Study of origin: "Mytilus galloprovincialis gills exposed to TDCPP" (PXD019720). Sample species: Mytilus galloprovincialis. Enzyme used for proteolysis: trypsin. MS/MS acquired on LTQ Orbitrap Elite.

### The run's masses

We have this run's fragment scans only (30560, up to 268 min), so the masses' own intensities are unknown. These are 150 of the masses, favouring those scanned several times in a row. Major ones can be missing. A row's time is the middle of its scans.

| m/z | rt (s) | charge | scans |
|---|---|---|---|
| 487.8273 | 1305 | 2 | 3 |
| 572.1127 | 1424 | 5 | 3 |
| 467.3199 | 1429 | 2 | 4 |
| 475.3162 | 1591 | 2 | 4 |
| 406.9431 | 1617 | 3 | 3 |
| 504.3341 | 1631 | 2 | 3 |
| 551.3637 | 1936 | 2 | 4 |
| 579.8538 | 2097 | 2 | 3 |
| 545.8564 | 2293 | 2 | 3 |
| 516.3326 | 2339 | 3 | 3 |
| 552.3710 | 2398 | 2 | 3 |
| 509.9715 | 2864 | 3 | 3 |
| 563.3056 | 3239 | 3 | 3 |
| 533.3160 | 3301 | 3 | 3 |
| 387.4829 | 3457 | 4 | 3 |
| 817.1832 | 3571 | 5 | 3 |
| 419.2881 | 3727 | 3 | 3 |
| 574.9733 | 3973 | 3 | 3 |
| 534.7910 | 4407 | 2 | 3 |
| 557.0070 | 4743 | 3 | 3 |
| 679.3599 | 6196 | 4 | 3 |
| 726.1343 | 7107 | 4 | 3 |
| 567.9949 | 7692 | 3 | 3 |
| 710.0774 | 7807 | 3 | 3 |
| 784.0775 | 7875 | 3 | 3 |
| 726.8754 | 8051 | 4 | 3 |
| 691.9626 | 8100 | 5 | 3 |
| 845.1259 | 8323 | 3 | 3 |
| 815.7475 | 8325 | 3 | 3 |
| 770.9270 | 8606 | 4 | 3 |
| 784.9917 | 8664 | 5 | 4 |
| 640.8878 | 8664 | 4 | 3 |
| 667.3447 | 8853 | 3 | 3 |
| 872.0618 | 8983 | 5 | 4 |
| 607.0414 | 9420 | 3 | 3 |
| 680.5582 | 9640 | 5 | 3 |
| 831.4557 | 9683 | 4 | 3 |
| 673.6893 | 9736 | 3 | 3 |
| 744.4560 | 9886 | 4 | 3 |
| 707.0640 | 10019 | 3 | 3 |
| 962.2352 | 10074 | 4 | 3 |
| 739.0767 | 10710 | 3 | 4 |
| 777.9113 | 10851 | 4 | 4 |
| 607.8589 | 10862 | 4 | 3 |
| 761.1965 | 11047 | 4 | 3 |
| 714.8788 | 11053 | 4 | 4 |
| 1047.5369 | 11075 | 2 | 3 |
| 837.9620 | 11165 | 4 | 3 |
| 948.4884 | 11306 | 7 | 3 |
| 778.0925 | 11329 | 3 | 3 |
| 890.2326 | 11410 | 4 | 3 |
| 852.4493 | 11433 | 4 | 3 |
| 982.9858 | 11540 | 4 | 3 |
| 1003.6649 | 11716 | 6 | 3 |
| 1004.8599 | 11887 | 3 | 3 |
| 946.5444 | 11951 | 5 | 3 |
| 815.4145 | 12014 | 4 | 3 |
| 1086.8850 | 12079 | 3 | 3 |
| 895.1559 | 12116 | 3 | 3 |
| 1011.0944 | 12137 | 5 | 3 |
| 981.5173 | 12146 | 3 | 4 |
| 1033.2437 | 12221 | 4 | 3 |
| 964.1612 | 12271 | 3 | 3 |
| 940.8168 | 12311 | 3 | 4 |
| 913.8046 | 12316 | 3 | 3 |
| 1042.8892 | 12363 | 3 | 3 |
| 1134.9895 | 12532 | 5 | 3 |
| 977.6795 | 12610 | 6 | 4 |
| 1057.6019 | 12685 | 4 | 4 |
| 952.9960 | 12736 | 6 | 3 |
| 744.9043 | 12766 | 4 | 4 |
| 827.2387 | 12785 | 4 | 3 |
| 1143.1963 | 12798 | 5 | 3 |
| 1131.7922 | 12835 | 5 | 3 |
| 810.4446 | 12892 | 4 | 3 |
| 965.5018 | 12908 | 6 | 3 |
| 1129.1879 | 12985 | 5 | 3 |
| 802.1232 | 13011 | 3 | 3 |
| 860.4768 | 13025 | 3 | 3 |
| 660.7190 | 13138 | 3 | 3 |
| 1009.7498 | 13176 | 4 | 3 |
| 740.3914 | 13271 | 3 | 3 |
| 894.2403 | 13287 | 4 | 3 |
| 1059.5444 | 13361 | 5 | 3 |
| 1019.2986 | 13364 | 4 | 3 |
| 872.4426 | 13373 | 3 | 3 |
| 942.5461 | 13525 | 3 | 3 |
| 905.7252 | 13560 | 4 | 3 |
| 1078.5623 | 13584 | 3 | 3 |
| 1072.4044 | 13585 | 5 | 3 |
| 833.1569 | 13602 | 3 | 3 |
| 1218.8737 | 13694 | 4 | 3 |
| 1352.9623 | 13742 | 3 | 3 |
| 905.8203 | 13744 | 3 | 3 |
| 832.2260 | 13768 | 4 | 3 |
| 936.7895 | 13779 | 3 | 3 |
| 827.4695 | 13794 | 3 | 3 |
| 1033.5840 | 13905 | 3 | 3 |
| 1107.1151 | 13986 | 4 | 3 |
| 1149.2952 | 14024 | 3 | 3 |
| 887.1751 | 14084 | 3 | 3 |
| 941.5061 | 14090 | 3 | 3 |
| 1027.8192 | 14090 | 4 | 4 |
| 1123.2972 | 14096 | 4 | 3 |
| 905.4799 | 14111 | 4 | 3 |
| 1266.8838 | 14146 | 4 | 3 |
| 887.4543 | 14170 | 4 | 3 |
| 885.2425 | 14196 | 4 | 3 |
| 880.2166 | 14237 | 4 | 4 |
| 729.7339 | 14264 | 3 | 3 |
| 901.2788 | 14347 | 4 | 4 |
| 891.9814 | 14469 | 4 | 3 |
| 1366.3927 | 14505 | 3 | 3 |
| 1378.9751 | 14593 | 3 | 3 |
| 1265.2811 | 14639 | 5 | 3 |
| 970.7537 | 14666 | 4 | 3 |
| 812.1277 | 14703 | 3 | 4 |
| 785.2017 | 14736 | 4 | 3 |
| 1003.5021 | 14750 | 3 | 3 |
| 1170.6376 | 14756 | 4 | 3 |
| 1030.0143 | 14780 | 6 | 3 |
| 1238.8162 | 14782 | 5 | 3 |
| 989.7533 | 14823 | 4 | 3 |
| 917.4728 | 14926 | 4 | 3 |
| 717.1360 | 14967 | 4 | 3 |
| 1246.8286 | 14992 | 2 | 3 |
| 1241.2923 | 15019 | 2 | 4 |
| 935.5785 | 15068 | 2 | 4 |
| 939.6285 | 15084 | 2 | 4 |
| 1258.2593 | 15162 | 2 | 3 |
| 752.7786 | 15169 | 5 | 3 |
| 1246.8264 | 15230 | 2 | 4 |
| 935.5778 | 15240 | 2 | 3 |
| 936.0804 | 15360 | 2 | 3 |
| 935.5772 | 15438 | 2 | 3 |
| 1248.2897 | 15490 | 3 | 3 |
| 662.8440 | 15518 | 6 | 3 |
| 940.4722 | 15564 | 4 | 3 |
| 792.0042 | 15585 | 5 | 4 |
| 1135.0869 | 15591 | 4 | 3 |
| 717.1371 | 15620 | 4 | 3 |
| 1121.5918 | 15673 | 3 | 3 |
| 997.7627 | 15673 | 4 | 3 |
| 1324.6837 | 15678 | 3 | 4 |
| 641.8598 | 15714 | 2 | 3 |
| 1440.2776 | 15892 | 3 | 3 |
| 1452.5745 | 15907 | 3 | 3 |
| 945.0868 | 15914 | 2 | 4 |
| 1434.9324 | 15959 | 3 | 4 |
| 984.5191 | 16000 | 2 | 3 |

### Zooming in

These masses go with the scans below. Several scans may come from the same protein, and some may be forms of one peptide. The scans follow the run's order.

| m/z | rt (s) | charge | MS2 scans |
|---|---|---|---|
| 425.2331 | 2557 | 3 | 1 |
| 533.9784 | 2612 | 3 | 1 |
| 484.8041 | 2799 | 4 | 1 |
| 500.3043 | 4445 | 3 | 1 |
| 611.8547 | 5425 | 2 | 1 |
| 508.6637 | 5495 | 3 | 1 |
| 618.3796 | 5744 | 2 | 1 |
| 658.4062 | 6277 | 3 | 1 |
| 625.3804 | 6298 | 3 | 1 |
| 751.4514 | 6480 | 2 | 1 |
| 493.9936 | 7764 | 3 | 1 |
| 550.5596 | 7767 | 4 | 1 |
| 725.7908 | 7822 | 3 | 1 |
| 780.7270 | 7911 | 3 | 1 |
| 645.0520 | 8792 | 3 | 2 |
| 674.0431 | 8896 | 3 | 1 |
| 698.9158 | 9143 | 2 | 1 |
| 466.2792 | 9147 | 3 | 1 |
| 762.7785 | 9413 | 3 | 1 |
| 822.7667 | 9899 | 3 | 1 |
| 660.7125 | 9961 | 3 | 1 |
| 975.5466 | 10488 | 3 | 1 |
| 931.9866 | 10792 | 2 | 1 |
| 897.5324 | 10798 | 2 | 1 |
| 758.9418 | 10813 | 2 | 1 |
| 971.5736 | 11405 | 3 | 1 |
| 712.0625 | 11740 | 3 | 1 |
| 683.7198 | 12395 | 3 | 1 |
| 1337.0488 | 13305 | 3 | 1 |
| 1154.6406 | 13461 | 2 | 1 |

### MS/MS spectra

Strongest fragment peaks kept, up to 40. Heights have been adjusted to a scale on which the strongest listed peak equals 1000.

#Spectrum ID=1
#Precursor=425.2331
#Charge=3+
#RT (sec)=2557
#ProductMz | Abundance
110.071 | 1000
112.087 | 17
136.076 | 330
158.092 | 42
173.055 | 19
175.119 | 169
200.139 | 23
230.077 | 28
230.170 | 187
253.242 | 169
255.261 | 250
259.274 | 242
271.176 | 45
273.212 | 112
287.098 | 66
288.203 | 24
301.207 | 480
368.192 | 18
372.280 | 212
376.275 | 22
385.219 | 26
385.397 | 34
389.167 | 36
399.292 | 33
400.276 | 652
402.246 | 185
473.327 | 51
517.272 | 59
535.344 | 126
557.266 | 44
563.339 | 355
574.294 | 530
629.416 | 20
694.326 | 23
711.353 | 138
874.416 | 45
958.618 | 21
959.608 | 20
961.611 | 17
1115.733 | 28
Annotated peaks: 175.119: y1 +R; 288.203: y2 +L; 402.246: y3 +N; 517.272: y4 +D; 574.294: y5 +G; 711.353: y6 +H; 874.416: y7 +Y; 301.207: b1 +(+229.16)-A; 400.276: b2 +V; 563.339: b3 +Y; 158.092: y1-NH3; 271.176: y2-NH3; 385.219: y3-NH3; 557.266: y5-NH3; 694.326: y6-NH3; 273.212: a1; 372.280: a2; 535.344: a3; 173.055: int GD; 230.077: int DN; 287.098: int GDN; 110.071: immonium H; 112.087: immonium R-NH3; 136.076: immonium Y; 230.170: tag ion
Proposed sequence: (+229.16)-AVYHGDNLR [0.99]

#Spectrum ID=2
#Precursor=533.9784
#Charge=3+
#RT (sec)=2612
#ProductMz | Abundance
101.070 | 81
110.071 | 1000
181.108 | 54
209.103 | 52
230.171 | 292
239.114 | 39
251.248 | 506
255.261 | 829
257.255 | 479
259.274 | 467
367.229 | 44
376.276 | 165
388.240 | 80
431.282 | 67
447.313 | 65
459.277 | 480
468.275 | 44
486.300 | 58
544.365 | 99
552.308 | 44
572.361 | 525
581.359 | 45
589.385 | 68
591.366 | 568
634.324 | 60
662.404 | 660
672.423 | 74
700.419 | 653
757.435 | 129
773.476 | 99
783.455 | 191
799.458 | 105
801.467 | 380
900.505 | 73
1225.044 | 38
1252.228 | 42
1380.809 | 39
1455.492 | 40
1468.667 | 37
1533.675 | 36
Annotated peaks: 376.276: y1 +K(+229.16); 447.313: y2 +A; 591.366: y4 +GS; 662.404: y5 +A; 799.458: y6 +H; 900.505: y7 +T; 388.240: b2 +(+229.16)-GT; 459.277: b3 +A; 572.361: b4 +L; 700.419: b5 +Q; 801.467: b6 +T; 783.455: b6-H2O; 431.282: a3; 544.365: a4; 672.423: a5; 773.476: a6; 181.108: int HA-CO; 209.103: int HA; 239.114: int TH; 101.070: immonium Q; 110.071: immonium H; 230.171: tag ion
Proposed sequence: (+229.16)-GTALQTHAGSAK(+229.16) [0.99]

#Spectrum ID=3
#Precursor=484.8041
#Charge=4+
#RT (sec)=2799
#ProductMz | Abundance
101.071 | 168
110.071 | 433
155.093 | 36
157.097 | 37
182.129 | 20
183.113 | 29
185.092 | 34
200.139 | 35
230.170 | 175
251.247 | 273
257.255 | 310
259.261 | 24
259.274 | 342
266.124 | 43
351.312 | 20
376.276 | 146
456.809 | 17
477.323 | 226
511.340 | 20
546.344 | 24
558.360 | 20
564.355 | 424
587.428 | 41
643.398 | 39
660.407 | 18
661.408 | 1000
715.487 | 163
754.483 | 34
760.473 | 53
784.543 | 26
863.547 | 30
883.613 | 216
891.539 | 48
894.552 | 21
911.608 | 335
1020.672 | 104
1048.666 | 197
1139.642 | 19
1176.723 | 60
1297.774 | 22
Annotated peaks: 376.276: y1 +K(+229.16); 477.323: y2 +T; 564.355: y3 +S; 661.408: y4 +P; 760.473: y5 +V; 587.428: b1 +(+229.16)-K(+229.16); 715.487: b2 +Q; 911.608: b4 +PV; 1048.666: b5 +H; 1176.723: b6 +Q; 546.344: y3-H2O; 643.398: y4-H2O; 784.543: a3; 883.613: a4; 1020.672: a5; 157.097: int PS-CO; 185.092: int PS; 266.124: int HQ; 101.071: immonium Q; 110.071: immonium H; 230.170: tag ion
Proposed sequence: (+229.16)-K(+229.16)QPVHQVPSTK(+229.16) [0.99]

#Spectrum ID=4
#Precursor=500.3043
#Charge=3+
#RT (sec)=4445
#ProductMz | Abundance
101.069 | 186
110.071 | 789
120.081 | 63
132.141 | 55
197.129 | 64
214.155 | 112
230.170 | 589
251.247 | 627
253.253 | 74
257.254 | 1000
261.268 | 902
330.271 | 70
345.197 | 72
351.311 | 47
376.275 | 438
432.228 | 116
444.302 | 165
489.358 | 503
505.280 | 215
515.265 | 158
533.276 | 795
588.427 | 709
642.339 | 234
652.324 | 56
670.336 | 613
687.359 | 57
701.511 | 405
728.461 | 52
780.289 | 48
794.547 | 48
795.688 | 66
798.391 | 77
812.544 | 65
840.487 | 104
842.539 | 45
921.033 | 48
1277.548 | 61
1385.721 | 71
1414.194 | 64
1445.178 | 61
Annotated peaks: 376.275: y1 +K(+229.16); 489.358: y2 +L; 588.427: y3 +V; 701.511: y4 +I; 345.197: b1 +(+229.16)-D; 432.228: b2 +S; 533.276: b3 +T; 670.336: b4 +H; 798.391: b5 +Q; 812.544: y5-NH3; 515.265: b3-H2O; 652.324: b4-H2O; 505.280: a3; 642.339: a4; 101.069: immonium Q; 110.071: immonium H; 230.170: tag ion
Proposed sequence: (+229.16)-DSTHQIVLK(+229.16) [0.99]

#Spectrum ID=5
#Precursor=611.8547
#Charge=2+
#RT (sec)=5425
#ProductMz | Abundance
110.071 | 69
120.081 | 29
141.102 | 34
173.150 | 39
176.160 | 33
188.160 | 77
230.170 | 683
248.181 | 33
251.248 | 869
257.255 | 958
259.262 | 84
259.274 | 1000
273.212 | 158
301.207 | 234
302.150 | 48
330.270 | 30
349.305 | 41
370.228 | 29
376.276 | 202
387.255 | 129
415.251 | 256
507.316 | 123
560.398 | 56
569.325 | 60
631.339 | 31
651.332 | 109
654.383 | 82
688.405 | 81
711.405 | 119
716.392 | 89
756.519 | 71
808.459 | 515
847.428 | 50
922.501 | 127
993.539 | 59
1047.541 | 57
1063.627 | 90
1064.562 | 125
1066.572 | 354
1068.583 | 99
Annotated peaks: 376.276: y1 +K(+229.16); 507.316: y2 +M; 654.383: y3 +F; 711.405: y4 +G; 808.459: y5 +P; 922.501: y6 +N; 301.207: b1 +(+229.16)-A; 415.251: b2 +N; 569.325: b4 +PG; 716.392: b5 +F; 847.428: b6 +M; 273.212: a1; 387.255: a2; 302.150: int PGF; 120.081: immonium F; 230.170: tag ion
Proposed sequence: (+229.16)-ANPGFMK(+229.16) [0.99]

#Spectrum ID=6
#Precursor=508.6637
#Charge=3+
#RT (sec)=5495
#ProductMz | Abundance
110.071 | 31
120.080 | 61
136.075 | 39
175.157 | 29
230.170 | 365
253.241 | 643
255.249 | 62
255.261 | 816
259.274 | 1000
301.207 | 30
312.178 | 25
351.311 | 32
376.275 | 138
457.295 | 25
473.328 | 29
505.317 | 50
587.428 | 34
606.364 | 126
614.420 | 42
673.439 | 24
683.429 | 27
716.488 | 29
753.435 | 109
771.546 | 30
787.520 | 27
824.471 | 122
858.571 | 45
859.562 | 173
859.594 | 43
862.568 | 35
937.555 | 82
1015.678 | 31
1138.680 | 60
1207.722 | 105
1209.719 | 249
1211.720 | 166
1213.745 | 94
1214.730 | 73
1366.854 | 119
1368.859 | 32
Annotated peaks: 376.275: y1 +K(+229.16); 505.317: y2 +E; 606.364: y3 +T; 753.435: y4 +F; 824.471: y5 +A; 937.555: y6 +L; 587.428: b1 +(+229.16)-K(+229.16); 771.546: b3 +LA; 120.080: immonium F; 230.170: tag ion
Proposed sequence: (+229.16)-K(+229.16)LAFTEK(+229.16) [0.90]

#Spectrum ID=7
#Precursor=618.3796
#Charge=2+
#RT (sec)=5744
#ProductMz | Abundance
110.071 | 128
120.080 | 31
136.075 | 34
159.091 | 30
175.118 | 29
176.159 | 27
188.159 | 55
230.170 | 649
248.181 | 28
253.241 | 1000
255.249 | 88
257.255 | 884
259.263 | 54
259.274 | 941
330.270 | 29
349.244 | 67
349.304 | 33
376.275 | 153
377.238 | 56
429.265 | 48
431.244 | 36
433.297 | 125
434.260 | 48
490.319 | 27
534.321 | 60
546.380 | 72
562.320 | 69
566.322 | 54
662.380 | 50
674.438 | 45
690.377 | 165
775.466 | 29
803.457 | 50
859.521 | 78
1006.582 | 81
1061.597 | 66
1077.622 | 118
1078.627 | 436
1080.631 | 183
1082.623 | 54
Annotated peaks: 376.275: y1 +K(+229.16); 433.297: y2 +G; 546.380: y3 +L; 674.438: y4 +Q; 859.521: y6 +GQ; 377.238: b1 +(+229.16)-F; 434.260: b2 +G; 562.320: b3 +Q; 690.377: b4 +Q; 803.457: b5 +L; 349.244: a1; 534.321: a3; 662.380: a4; 775.466: a5; 120.080: immonium F; 230.170: tag ion
Proposed sequence: (+229.16)-FGQQLGK(+229.16) [0.99]

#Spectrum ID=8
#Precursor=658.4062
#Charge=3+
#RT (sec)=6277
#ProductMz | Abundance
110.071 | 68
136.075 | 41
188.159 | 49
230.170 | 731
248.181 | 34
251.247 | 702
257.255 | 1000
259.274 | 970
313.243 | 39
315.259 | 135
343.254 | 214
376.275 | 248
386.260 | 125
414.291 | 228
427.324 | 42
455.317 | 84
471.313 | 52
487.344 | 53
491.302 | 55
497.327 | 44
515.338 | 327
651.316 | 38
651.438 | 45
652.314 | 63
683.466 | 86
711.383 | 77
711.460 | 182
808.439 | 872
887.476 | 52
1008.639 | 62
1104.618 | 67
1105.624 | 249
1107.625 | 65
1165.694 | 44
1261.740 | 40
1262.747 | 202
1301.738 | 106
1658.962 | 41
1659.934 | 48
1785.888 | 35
Annotated peaks: 376.275: y1 +K(+229.16); 491.302: y2 +D; 711.383: y4 +GY; 808.439: y5 +P; 1165.694: y6 +K(+229.16); 1262.747: y7 +P; 343.254: b1 +(+229.16)-L; 414.291: b2 +A; 515.338: b3 +T; 711.460: b5 +PV; 497.327: b3-H2O; 315.259: a1; 487.344: a3; 683.466: a5; 651.438: int PVPK(+229.16); 887.476: int PK(+229.16)PGYD; 136.075: immonium Y; 230.170: tag ion
Proposed sequence: (+229.16)-LATPVPK(+229.16)PGYDK(+229.16) [0.99]

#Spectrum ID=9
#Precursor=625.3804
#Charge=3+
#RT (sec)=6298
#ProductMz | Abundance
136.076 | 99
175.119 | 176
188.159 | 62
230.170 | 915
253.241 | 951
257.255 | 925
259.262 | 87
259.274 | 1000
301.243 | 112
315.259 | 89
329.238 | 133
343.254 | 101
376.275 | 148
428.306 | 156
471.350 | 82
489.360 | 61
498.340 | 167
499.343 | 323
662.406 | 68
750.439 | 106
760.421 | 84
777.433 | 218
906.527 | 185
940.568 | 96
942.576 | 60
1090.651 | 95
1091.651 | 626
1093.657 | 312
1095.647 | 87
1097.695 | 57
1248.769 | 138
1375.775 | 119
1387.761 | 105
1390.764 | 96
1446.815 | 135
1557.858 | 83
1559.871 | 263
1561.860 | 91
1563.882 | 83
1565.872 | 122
Annotated peaks: 175.119: y1 +R; 498.340: y4 +PLL; 1097.695: y7 +NQK(+229.16); 1375.775: y9 +YD; 1446.815: y10 +A; 329.238: b1 +(+229.16)-V; 428.306: b2 +V; 499.343: b3 +A; 662.406: b4 +Y; 777.433: b5 +D; 301.243: a1; 471.350: a3; 136.076: immonium Y; 230.170: tag ion
Proposed sequence: (+229.16)-VVAYDNQK(+229.16)PLLR [0.99]

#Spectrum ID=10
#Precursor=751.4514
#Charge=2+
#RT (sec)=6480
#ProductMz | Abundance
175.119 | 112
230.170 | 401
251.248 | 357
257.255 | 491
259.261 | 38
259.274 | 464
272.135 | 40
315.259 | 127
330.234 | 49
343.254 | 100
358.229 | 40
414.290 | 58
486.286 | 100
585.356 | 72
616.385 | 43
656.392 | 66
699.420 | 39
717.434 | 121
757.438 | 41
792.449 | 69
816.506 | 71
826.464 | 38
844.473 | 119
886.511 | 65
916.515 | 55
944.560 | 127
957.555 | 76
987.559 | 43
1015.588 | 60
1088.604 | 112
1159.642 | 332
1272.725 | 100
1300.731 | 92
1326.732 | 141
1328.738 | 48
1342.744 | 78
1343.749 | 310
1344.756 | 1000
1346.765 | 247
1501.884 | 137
Annotated peaks: 175.119: y1 +R; 886.511: y8; 987.559: y9 +T; 1088.604: y10 +T; 1159.642: y11 +A; 343.254: b1 +(+229.16)-I; 414.290: b2 +A; 616.385: b4 +TT; 717.434: b5 +T; 816.506: b6 +V; 944.560: b7 +Q; 272.135: y2-NH3; 699.420: b5-H2O; 315.259: a1; 1501.884: precursor; 230.170: tag ion
Proposed sequence: (+229.16)-IATTTVQIGVNR [0.99]
Likely also present: (+229.16)-GAQVATSLLQQR (2+, m/z 750.94): 358.229: b2; 486.286: b3; 585.356: b4; 656.392: b5; 757.438: b6; 844.473: b7; 916.515: y8; 957.555: b8; 1015.588: y9

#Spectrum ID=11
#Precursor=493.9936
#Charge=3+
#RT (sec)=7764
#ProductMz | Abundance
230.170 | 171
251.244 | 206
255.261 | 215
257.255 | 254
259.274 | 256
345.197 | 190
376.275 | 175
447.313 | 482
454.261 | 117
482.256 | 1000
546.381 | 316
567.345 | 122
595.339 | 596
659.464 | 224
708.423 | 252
Annotated peaks: 376.275: y1 +K(+229.16); 447.313: y2 +A; 546.381: y3 +V; 659.464: y4 +L; 345.197: b1 +(+229.16)-D; 482.256: b2 +H; 595.339: b3 +L; 708.423: b4 +I; 454.261: a2; 567.345: a3; 230.170: tag ion
Proposed sequence: (+229.16)-DHLILLVAK(+229.16) [0.99]

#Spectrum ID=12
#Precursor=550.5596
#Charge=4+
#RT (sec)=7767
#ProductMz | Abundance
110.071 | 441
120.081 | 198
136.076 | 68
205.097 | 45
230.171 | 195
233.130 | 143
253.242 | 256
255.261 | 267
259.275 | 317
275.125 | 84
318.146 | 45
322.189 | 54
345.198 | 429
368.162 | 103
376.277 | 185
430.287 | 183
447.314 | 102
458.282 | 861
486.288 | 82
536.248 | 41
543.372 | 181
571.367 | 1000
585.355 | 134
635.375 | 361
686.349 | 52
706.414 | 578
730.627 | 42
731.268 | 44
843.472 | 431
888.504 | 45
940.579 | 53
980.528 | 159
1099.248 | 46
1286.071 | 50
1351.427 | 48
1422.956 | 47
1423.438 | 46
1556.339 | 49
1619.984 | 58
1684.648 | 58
Annotated peaks: 376.277: y1 +K(+229.16); 447.314: y2 +A; 635.375: y4 +GM; 706.414: y5 +A; 843.472: y6 +H; 980.528: y7 +H; 345.198: b1 +(+229.16)-D; 458.282: b2 +L; 571.367: b3 +L; 888.504: b6 +PYG; 430.287: a2; 543.372: a3; 205.097: int GF; 275.125: int HH; 318.146: int PYG; 322.189: int AIH; 368.162: int YGF; 536.248: int PYGFA; 110.071: immonium H; 120.081: immonium F; 136.076: immonium Y; 230.171: tag ion
Proposed sequence: (+229.16)-DLLPYGFAIHHAGMAK(+229.16) [0.99]

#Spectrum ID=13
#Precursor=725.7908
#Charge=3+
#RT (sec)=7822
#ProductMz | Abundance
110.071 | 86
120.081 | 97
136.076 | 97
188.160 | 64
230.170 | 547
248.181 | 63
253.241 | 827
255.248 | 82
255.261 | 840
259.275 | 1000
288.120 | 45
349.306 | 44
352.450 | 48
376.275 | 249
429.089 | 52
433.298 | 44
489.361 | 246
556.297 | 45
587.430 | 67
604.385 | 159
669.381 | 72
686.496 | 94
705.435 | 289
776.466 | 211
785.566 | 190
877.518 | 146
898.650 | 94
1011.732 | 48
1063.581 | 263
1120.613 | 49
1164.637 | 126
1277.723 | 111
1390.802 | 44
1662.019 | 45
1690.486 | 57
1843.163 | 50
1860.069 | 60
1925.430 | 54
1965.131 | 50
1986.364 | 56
Annotated peaks: 376.275: y1 +K(+229.16); 489.361: y2 +L; 604.385: y3 +D; 705.435: y4 +T; 776.466: y5 +A; 877.518: y6 +T; 1063.581: y8 +GE; 1164.637: y9 +T; 1277.723: y10 +L; 1390.802: y11 +L; 587.430: b1 +(+229.16)-K(+229.16); 686.496: b2 +V; 785.566: b3 +V; 898.650: b4 +L; 1011.732: b5 +L; 288.120: int TGE; 230.170: tag ion
Proposed sequence: (+229.16)-K(+229.16)VVLLTGETATDLK(+229.16) [0.99]

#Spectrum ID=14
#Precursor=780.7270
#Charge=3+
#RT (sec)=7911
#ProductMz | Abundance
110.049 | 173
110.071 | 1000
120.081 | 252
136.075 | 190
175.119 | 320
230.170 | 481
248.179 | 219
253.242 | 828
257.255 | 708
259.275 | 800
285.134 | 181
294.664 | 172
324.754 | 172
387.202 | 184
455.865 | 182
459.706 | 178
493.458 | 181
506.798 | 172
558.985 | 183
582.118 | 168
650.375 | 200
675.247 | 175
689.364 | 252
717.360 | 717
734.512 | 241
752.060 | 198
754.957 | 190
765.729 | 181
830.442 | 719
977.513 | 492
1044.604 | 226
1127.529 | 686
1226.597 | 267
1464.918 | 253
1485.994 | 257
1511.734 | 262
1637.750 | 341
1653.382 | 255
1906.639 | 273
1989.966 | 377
Annotated peaks: 175.119: y1 +R; 1127.529: y10; 1226.597: y11 +V; 717.360: b5; 830.442: b6 +I; 977.513: b7 +F; 689.364: a5; 110.071: immonium H; 120.081: immonium F; 230.170: tag ion
Proposed sequence: (+229.16)-DTDGVIFHVSSTSTNEFVR [0.90]

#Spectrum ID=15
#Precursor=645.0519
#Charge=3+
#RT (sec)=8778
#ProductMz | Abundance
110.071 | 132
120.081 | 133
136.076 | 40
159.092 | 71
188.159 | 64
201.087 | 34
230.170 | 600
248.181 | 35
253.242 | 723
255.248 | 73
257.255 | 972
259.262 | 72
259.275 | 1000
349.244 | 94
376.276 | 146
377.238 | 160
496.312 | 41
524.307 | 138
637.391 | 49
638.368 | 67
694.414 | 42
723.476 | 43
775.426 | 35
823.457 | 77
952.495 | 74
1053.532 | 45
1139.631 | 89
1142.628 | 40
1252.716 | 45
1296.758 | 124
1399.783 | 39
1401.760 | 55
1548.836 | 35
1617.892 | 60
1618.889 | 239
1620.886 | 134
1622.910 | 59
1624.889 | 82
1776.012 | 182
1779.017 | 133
Annotated peaks: 376.276: y1 +K(+229.16); 1296.758: y7; 377.238: b1 +(+229.16)-F; 524.307: b2 +F; 637.391: b3 +L; 694.414: b4 +G; 823.457: b5 +E; 952.495: b6 +E; 349.244: a1; 496.312: a2; 120.081: immonium F; 230.170: tag ion
Proposed sequence: (+229.16)-FFLGEETFK(+229.16)K(+229.16) [0.99]

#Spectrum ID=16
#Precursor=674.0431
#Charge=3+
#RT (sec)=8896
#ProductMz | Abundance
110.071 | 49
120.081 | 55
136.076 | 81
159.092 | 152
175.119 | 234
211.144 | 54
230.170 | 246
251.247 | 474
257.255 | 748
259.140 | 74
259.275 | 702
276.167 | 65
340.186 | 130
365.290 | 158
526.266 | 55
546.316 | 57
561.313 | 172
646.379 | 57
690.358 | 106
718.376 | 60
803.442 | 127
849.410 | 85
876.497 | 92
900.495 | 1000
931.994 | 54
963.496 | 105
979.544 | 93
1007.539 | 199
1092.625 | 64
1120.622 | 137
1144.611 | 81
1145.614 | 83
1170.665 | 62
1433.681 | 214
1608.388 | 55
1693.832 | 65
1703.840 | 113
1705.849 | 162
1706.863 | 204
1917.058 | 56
Annotated peaks: 175.119: y1 +R; 276.167: y2 +T; 561.313: y4 +WV; 690.358: y5 +E; 803.442: y6 +I; 900.495: y7 +P; 1144.611: y9 +MI; 1433.681: y11 +C(+57.02)E; 876.497: b3 +(+229.16)-K(+229.16)C(+57.02)E; 1007.539: b4 +M; 1120.622: b5 +I; 259.140: y2-NH3; 979.544: a4; 1092.625: a5; 340.186: int PIE; 526.266: int PIEW; 159.092: immonium W; 230.170: tag ion; 1145.614: y9 M+1
Proposed sequence: (+229.16)-K(+229.16)C(+57.02)EMIPIEWVTR [0.99]

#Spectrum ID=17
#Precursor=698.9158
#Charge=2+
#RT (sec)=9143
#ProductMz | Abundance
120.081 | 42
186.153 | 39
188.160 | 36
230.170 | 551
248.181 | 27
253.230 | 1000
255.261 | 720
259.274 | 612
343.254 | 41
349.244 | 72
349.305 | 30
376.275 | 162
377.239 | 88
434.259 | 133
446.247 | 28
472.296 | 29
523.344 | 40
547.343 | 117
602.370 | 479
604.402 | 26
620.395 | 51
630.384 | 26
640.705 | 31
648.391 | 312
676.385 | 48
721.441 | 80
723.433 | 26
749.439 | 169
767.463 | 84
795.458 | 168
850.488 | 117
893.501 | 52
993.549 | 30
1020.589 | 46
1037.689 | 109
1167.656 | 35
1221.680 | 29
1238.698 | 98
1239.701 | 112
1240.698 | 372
Annotated peaks: 376.275: y1 +K(+229.16); 602.370: y3 +PE; 749.439: y4 +F; 850.488: y5 +T; 1020.589: y7 +GL; 377.239: b1 +(+229.16)-F; 434.259: b2 +G; 547.343: b3 +L; 648.391: b4 +T; 795.458: b5 +F; 630.384: b4-H2O; 349.244: a1; 620.395: a4; 767.463: a5; 120.081: immonium F; 230.170: tag ion
Proposed sequence: (+229.16)-FGLTFPEK(+229.16) [0.99]

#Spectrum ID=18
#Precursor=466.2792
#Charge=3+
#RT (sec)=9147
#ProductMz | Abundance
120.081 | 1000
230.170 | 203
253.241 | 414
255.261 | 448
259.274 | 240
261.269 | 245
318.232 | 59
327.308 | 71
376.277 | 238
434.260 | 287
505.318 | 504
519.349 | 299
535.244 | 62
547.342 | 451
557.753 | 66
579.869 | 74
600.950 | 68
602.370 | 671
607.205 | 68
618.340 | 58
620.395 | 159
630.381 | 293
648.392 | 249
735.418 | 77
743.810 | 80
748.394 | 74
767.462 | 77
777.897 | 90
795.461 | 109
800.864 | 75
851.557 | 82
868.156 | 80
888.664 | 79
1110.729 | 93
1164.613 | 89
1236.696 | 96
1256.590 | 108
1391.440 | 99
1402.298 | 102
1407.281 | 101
The same neutral mass as scan 17, at another charge and at about the same time. The peaks in common include that scan's b2, b3, b4, b5, y1 and y3.
Annotated peaks: 376.277: y1 +K(+229.16); 505.318: y2 +E; 602.370: y3 +P; 434.260: b2 +(+229.16)-FG; 547.342: b3 +L; 648.392: b4 +T; 795.461: b5 +F; 630.381: b4-H2O; 519.349: a3; 620.395: a4; 767.462: a5; 120.081: immonium F; 230.170: tag ion
Proposed sequence: (+229.16)-FGLTFPEK(+229.16) [0.99]

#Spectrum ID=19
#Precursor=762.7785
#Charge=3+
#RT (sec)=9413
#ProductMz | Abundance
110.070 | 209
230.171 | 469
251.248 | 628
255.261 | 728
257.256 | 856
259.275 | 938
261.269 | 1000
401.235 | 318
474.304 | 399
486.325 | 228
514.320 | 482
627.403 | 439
Annotated peaks: 474.304: y4; 401.235: b2 +(+229.16)-GN; 514.320: b3 +I; 627.403: b4 +I; 486.325: a3; 230.171: tag ion
Proposed sequence: (+229.16)-GNIIISTPEK(+229.16)WDVLSR [0.90]

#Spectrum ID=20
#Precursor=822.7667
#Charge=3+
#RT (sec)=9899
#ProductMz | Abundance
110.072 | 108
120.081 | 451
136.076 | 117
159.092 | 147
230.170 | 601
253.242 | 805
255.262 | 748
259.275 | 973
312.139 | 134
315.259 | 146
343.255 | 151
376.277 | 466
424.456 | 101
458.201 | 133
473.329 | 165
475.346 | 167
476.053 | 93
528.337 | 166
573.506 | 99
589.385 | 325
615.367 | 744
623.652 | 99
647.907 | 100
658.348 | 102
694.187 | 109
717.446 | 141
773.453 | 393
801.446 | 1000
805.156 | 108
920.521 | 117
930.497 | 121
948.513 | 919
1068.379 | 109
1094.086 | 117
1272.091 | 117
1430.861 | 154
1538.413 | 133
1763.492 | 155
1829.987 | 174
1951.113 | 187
Annotated peaks: 376.277: y1 +K(+229.16); 475.346: y2 +V; 589.385: y3 +N; 717.446: y4 +Q; 343.255: b1 +(+229.16)-L; 528.337: b3 +AN; 615.367: b4 +S; 801.446: b5 +W; 948.513: b6 +F; 930.497: b6-H2O; 315.259: a1; 773.453: a5; 920.521: a6; 458.201: int SQQN; 120.081: immonium F; 159.092: immonium W; 230.170: tag ion
Proposed sequence: (+229.16)-LANSWFPMTAGESQQNVK(+229.16) [0.99]

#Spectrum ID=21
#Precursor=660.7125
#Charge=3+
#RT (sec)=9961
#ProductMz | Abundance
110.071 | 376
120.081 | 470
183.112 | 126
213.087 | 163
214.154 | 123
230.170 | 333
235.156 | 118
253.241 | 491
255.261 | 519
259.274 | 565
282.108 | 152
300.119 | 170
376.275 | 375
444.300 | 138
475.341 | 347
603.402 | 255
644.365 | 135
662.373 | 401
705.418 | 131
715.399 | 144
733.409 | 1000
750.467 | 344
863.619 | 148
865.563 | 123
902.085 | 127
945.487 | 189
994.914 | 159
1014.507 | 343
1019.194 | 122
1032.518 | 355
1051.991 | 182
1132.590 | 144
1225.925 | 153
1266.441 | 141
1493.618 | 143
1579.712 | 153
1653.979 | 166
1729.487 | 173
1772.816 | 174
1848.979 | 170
Annotated peaks: 376.275: y1 +K(+229.16); 475.341: y2 +V; 603.402: y3 +Q; 750.467: y4 +F; 444.300: b2 +(+229.16)-TL; 662.373: b4 +MS; 733.409: b5 +A; 945.487: b7 +PD; 1032.518: b8 +S; 644.365: b4-H2O; 715.399: b5-H2O; 1014.507: b8-H2O; 705.418: a5; 213.087: int PD; 282.108: int PDS-H2O; 300.119: int PDS; 120.081: immonium F; 230.170: tag ion
Proposed sequence: (+229.16)-TLMSAPDSVVFQVK(+229.16) [0.99]

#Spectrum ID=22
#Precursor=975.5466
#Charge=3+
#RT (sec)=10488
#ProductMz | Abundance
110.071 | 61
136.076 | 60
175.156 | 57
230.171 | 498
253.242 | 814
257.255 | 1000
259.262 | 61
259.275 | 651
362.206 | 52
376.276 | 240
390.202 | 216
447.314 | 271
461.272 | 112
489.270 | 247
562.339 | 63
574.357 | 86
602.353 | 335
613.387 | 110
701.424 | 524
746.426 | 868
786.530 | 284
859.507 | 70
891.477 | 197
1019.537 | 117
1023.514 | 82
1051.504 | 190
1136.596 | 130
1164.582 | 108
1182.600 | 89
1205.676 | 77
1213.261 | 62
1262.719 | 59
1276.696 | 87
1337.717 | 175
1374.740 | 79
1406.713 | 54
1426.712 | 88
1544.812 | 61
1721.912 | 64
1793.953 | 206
Annotated peaks: 376.276: y1 +K(+229.16); 447.314: y2 +A; 562.339: y3 +D; 746.426: y5 +PS; 859.507: y6 +I; 1019.537: y7 +C(+57.02); 1182.600: y8 +Y; 1426.712: y10 +ML; 390.202: b1 +(+229.16)-C(+57.02); 489.270: b2 +V; 602.353: b3 +I; 701.424: b4 +V; 1164.582: y8-H2O; 362.206: a1; 461.272: a2; 574.357: a3; 136.076: immonium Y; 230.171: tag ion
Proposed sequence: (+229.16)-C(+57.02)VIVPLK(+229.16)TEMLYC(+57.02)IPSDAK(+229.16) [0.99]

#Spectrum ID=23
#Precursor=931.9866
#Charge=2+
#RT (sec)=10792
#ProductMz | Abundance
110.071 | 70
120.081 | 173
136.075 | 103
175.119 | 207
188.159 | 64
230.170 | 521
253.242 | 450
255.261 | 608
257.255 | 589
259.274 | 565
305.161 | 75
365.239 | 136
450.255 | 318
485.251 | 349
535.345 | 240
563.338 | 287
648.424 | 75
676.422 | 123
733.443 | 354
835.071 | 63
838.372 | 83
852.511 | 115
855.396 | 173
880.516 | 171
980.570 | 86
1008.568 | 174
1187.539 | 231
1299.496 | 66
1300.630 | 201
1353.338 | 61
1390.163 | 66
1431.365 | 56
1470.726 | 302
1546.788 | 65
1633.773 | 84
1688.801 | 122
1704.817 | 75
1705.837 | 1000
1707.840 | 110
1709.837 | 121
Annotated peaks: 175.119: y1 +R; 485.251: y3 +YF; 855.396: y7; 1187.539: y10 +GFQ; 1300.630: y11 +I; 1470.726: y13 +GL; 450.255: b2 +(+229.16)-YG; 563.338: b3 +L; 676.422: b4 +I; 733.443: b5 +G; 880.516: b6 +F; 1008.568: b7 +Q; 305.161: y2-NH3; 838.372: y7-NH3; 365.239: a1; 535.345: a3; 648.424: a4; 852.511: a6; 980.570: a7; 120.081: immonium F; 136.075: immonium Y; 230.170: tag ion
Proposed sequence: (+229.16)-YGLIGFQPGTDYFR [0.99]

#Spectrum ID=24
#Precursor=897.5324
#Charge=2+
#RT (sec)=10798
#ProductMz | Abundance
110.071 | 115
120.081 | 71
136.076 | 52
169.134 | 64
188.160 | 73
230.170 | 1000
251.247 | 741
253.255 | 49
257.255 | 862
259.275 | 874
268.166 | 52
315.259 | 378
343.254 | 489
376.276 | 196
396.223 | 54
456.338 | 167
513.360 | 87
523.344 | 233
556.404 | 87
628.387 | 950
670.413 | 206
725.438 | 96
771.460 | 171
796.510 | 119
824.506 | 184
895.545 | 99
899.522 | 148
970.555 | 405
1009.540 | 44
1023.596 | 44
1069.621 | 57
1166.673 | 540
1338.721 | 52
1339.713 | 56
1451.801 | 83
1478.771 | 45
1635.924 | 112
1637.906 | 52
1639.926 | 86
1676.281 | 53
Annotated peaks: 376.276: y1 +K(+229.16); 523.344: y2 +F; 670.413: y3 +F; 771.460: y4 +T; 899.522: y5 +Q; 970.555: y6 +A; 1069.621: y7 +V; 1166.673: y8 +P; 1338.721: y10 +GD; 1451.801: y11 +I; 343.254: b1 +(+229.16)-I; 456.338: b2 +I; 513.360: b3 +G; 628.387: b4 +D; 725.438: b5 +P; 824.506: b6 +V; 895.545: b7 +A; 1023.596: b8 +Q; 315.259: a1; 796.510: a6; 268.166: int PVA; 396.223: int PVAQ; 120.081: immonium F; 230.170: tag ion; 1339.713: y10 M+1
Proposed sequence: (+229.16)-IIGDPVAQTFFK(+229.16) [0.99]

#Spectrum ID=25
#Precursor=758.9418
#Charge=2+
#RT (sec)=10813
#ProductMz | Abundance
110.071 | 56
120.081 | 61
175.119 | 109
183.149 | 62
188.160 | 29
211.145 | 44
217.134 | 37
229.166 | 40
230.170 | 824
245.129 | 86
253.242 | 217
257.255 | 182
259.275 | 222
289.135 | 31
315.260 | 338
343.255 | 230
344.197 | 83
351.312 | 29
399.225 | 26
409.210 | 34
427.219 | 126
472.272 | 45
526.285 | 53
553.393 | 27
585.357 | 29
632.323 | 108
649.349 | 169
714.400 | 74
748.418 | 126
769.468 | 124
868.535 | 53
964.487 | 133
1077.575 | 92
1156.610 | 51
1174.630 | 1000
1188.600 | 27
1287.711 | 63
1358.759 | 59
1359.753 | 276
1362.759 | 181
Annotated peaks: 175.119: y1 +R; 649.349: y5; 748.418: y6 +V; 964.487: y8 +SE; 1077.575: y9 +L; 1174.630: y10 +P; 343.255: b1 +(+229.16)-I; 553.393: b3 +PL; 769.468: b5 +SE; 868.535: b6 +V; 289.135: y2-NH3; 632.323: y5-NH3; 1156.610: y10-H2O; 315.260: a1; 183.149: int PL-CO; 211.145: int PL; 217.134: int PF-CO; 245.129: int PF; 344.197: int VPF; 427.219: int PLSE; 526.285: int PLSEV; 120.081: immonium F; 230.170: tag ion
Proposed sequence: (+229.16)-IPLSEVPFVMR [0.99]

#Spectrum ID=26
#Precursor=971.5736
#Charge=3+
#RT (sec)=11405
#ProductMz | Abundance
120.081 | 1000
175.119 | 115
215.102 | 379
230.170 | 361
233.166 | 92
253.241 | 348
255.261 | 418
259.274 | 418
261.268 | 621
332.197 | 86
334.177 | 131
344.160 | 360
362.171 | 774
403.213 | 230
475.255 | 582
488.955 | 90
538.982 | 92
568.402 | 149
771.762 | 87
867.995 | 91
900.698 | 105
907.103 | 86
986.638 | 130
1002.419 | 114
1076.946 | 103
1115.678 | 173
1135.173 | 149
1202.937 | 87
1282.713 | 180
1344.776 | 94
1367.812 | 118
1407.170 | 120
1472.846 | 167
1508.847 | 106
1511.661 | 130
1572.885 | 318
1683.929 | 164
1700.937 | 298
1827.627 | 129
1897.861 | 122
Annotated peaks: 175.119: y1 +R; 403.213: y3 +PM; 986.638: y6 +LIK(+229.16); 1115.678: y7 +E; 1572.885: y11; 215.102: b2 +(+42.01)-AT; 362.171: b3 +F; 475.255: b4 +L; 1683.929: y12-NH3; 344.160: b3-H2O; 334.177: a3; 332.197: int FLA; 568.402: int PLK(+229.16); 120.081: immonium F; 230.170: tag ion
Proposed sequence: (+42.01)-ATFLAVPLK(+229.16)QTQEVELIK(+229.16)PMR [0.90]

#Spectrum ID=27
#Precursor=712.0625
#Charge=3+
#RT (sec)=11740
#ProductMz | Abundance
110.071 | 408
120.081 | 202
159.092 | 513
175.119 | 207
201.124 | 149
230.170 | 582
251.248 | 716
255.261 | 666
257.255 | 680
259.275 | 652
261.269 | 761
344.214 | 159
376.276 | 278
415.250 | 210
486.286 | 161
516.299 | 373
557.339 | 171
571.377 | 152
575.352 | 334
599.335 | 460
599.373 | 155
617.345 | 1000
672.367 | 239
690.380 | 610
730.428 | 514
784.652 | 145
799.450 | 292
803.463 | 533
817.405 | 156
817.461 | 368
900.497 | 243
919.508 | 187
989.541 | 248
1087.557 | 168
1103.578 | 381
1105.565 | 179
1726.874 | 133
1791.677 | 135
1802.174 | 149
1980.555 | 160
Annotated peaks: 175.119: y1 +R; 575.352: y5; 690.380: y6 +D; 803.463: y7 +L; 989.541: y8 +W; 1103.578: y9 +N; 344.214: b1 +(+229.16)-N; 415.250: b2 +A; 516.299: b3 +T; 617.345: b4 +T; 730.428: b5 +L; 817.461: b6 +S; 557.339: y5-H2O; 672.367: y6-H2O; 599.335: b4-H2O; 799.450: b6-H2O; 900.497: b7-H2O; 201.124: int LS; 159.092: immonium W; 230.170: tag ion
Proposed sequence: (+229.16)-NATTLSTLNWLDTSLVR [0.99]

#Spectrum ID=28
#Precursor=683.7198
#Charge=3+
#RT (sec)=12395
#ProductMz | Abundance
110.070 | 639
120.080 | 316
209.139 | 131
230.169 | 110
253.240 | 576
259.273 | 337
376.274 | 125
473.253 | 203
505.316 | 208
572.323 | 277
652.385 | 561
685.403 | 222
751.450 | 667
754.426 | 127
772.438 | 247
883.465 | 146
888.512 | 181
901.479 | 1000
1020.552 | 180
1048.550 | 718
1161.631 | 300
Annotated peaks: 376.274: y1 +K(+229.16); 505.316: y2 +E; 652.385: y3 +F; 751.450: y4 +V; 888.512: y5 +H; 473.253: b2 +(+229.16)-DQ; 572.323: b3 +V; 685.403: b4 +L; 772.438: b5 +S; 901.479: b6 +E; 1048.550: b7 +F; 1161.631: b8 +L; 754.426: b5-H2O; 883.465: b6-H2O; 1020.552: a7; 110.070: immonium H; 120.080: immonium F; 230.169: tag ion
Proposed sequence: (+229.16)-DQVLSEFLHVFEK(+229.16) [0.99]

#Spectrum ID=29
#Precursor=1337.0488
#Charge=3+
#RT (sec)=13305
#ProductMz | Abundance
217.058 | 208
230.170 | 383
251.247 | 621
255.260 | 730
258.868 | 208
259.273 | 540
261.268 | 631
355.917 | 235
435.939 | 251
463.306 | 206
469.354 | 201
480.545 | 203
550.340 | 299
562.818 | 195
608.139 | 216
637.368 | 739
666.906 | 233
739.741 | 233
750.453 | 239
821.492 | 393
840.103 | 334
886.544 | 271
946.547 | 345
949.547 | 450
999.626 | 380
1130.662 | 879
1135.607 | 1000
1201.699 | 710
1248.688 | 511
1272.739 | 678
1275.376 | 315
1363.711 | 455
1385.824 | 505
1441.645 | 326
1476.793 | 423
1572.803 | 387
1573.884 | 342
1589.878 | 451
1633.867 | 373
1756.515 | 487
Annotated peaks: 463.306: y2 +SK(+229.16); 550.340: y3 +S; 637.368: y4 +S; 750.453: y5 +I; 821.492: y6 +A; 949.547: y7 +Q; 1135.607: y9 +GE; 1248.688: y10 +L; 1363.711: y11 +D; 1476.793: y12 +L; 1589.878: y13 +L; 886.544: b4; 999.626: b5 +L; 1130.662: b6 +M; 1201.699: b7 +A; 1272.739: b8 +A; 1385.824: b9 +I; 1573.884: b11 +GM; 230.170: tag ion
Proposed sequence: (+229.16)-GK(+229.16)NQLMAAIGMNTEDSSNVLLDLGEQAISSSK(+229.16) [0.99]

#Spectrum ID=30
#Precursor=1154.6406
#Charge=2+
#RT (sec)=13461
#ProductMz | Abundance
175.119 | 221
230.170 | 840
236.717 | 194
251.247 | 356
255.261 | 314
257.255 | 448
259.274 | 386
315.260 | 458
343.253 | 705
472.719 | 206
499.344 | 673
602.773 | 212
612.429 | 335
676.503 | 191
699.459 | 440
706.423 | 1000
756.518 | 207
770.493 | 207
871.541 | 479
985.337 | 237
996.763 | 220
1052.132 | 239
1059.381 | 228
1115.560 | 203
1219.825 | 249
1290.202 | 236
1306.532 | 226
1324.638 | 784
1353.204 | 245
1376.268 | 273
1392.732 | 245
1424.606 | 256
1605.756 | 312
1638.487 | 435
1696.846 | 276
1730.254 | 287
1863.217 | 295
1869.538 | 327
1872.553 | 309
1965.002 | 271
Annotated peaks: 175.119: y1 +R; 706.423: y6; 1324.638: y11; 1696.846: y15; 343.253: b1 +(+229.16)-L; 499.344: b3 +VG; 612.429: b4 +L; 699.459: b5 +S; 770.493: b6 +A; 871.541: b7 +T; 315.260: a1; 230.170: tag ion
Proposed sequence: (+229.16)-LVGLSATLPNYEDVATFLR [0.99]

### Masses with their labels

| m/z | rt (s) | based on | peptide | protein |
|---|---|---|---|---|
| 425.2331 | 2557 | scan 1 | (+229.16)-AVYHGDNLR | Ubiquinol-cytochrome c reductase core subunit 2 (A0A8B6BL03) |
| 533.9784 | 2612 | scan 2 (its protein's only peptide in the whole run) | (+229.16)-GTALQTHAGSAK(+229.16) | Peroxisomal 2,4-dienoyl-CoA reductase [(3E)-enoyl-CoA-producing] (A0A8B6EVT9) (rests on one peptide) |
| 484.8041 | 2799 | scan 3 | (+229.16)-K(+229.16)QPVHQVPSTK(+229.16) | Uncharacterized protein (A0A8B6EPN5) |
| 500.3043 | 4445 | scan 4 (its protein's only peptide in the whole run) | (+229.16)-DSTHQIVLK(+229.16) | Tyrosine-protein phosphatase non-receptor type 9 (A0A8B6CJP2) (rests on one peptide) |
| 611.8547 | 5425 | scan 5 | (+229.16)-ANPGFMK(+229.16) | Uncharacterized protein (A0A8B6EPN5) |
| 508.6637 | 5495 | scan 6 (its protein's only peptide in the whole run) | (+229.16)-K(+229.16)LAFTEK(+229.16) | Sulfhydryl light chain (A0A8B6CFE5) (rests on one peptide) |
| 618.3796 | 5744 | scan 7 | (+229.16)-FGQQLGK(+229.16) | U5 small nuclear ribonucleoprotein 200 kDa helicase (A0A8B6CVL6) |
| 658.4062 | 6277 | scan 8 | (+229.16)-LATPVPK(+229.16)PGYDK(+229.16) | non-specific protein-tyrosine kinase (A0A8B6CWM8) |
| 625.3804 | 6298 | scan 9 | (+229.16)-VVAYDNQK(+229.16)PLLR | Protocadherin Fat 4 (A0A8B6CNR6) |
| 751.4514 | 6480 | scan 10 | (+229.16)-IATTTVQIGVNR | Protocadherin Fat 4 (A0A8B6CNR6) |
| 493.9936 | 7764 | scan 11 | (+229.16)-DHLILLVAK(+229.16) | non-specific protein-tyrosine kinase (A0A8B6CWM8) |
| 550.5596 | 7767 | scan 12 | (+229.16)-DLLPYGFAIHHAGMAK(+229.16) | U5 small nuclear ribonucleoprotein 200 kDa helicase (A0A8B6CVL6) |
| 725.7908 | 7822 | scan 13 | (+229.16)-K(+229.16)VVLLTGETATDLK(+229.16) | U5 small nuclear ribonucleoprotein 200 kDa helicase (A0A8B6CVL6) |
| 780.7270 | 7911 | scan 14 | (+229.16)-DTDGVIFHVSSTSTNEFVR | Uncharacterized protein (A0A8B6HIH3) |
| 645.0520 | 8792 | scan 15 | (+229.16)-FFLGEETFK(+229.16)K(+229.16) | Aminopeptidase (A0A8B6HNS1) |
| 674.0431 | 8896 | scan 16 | (+229.16)-K(+229.16)C(+57.02)EMIPIEWVTR | Phosphoribosylaminoimidazole carboxylase / phosphoribosylaminoimidazole-succinocarboxamide synthase (A0A8B6DDU4) |
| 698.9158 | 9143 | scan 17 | (+229.16)-FGLTFPEK(+229.16) | EF-hand domain-containing protein (A0A8B6CN84) |
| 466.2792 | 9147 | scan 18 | (+229.16)-FGLTFPEK(+229.16) | EF-hand domain-containing protein (A0A8B6CN84) |
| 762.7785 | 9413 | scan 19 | (+229.16)-GNIIISTPEK(+229.16)WDVLSR | U5 small nuclear ribonucleoprotein 200 kDa helicase (A0A8B6CVL6) |
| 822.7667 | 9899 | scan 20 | (+229.16)-LANSWFPMTAGESQQNVK(+229.16) | Uncharacterized protein (A0A8B6HIH3) |
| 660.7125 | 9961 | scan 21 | (+229.16)-TLMSAPDSVVFQVK(+229.16) | Uncharacterized protein (A0A8B6HIH3) |
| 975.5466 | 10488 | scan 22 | (+229.16)-C(+57.02)VIVPLK(+229.16)TEMLYC(+57.02)IPSDAK(+229.16) | Uncharacterized protein (A0A8B6E1M7) |
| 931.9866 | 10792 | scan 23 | (+229.16)-YGLIGFQPGTDYFR | Protocadherin Fat 4 (A0A8B6CNR6) |
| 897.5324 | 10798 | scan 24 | (+229.16)-IIGDPVAQTFFK(+229.16) | Protocadherin Fat 4 (A0A8B6CNR6) |
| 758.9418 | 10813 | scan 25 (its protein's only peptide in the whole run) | (+229.16)-IPLSEVPFVMR | Cilia- and flagella-associated protein 251 (A0A8B6G5Z8) (rests on one peptide) |
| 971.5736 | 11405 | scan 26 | (+42.01)-ATFLAVPLK(+229.16)QTQEVELIK(+229.16)PMR | Programmed cell death 6-interacting protein (A0A8B6D9E3) |
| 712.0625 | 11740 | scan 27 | (+229.16)-NATTLSTLNWLDTSLVR | Ubiquinol-cytochrome c reductase core subunit 2 (A0A8B6BL03) |
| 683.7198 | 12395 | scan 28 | (+229.16)-DQVLSEFLHVFEK(+229.16) | EF-hand domain-containing protein (A0A8B6CN84) |
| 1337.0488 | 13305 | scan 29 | (+229.16)-GK(+229.16)NQLMAAIGMNTEDSSNVLLDLGEQAISSSK(+229.16) | Ubiquinol-cytochrome c reductase core subunit 2 (A0A8B6BL03) |
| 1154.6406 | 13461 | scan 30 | (+229.16)-LVGLSATLPNYEDVATFLR | U5 small nuclear ribonucleoprotein 200 kDa helicase (A0A8B6CVL6) |

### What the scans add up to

- Scans 1, 27 and 29: 3 peptides of Ubiquinol-cytochrome c reductase core subunit 2 (MGAL_10B022994, A0A8B6BL03). These scans cover residues 84-100, 256-264 and 381-412 of its 462 residues.
- Scans 3 and 5: 2 peptides of Uncharacterized protein (MGAL_10B092265B, A0A8B6EPN5). These scans cover residues 459-469 and 1086-1092 of its 1240 residues.
- Scans 7, 12, 13, 19 and 30: 5 peptides of U5 small nuclear ribonucleoprotein 200 kDa helicase (MGAL_10B073814, A0A8B6CVL6). These scans cover residues 649-667, 777-792, 1400-1420 and 1425-1440 of its 1992 residues.
- Scans 8 and 11: 2 peptides of non-specific protein-tyrosine kinase (MGAL_10B005120, A0A8B6CWM8). These scans cover residues 87-95 and 188-199 of its 565 residues.
- Scans 9, 10, 23 and 24: 4 peptides of Protocadherin Fat 4 (MGAL_10B040811, A0A8B6CNR6). These scans cover residues 1731-1742, 1824-1835, 1997-2008 and 2203-2216 of its 3440 residues.
- Scans 14, 20 and 21: 3 peptides of Uncharacterized protein (MGAL_10B068436, A0A8B6HIH3). These scans cover residues 845-858, 2362-2380 and 2488-2505 of its 2667 residues.
- Scans 17, 18 and 28: 2 peptides of EF-hand domain-containing protein (MGAL_10B024409, A0A8B6CN84). These scans cover residues 50-57 and 136-148 of its 187 residues.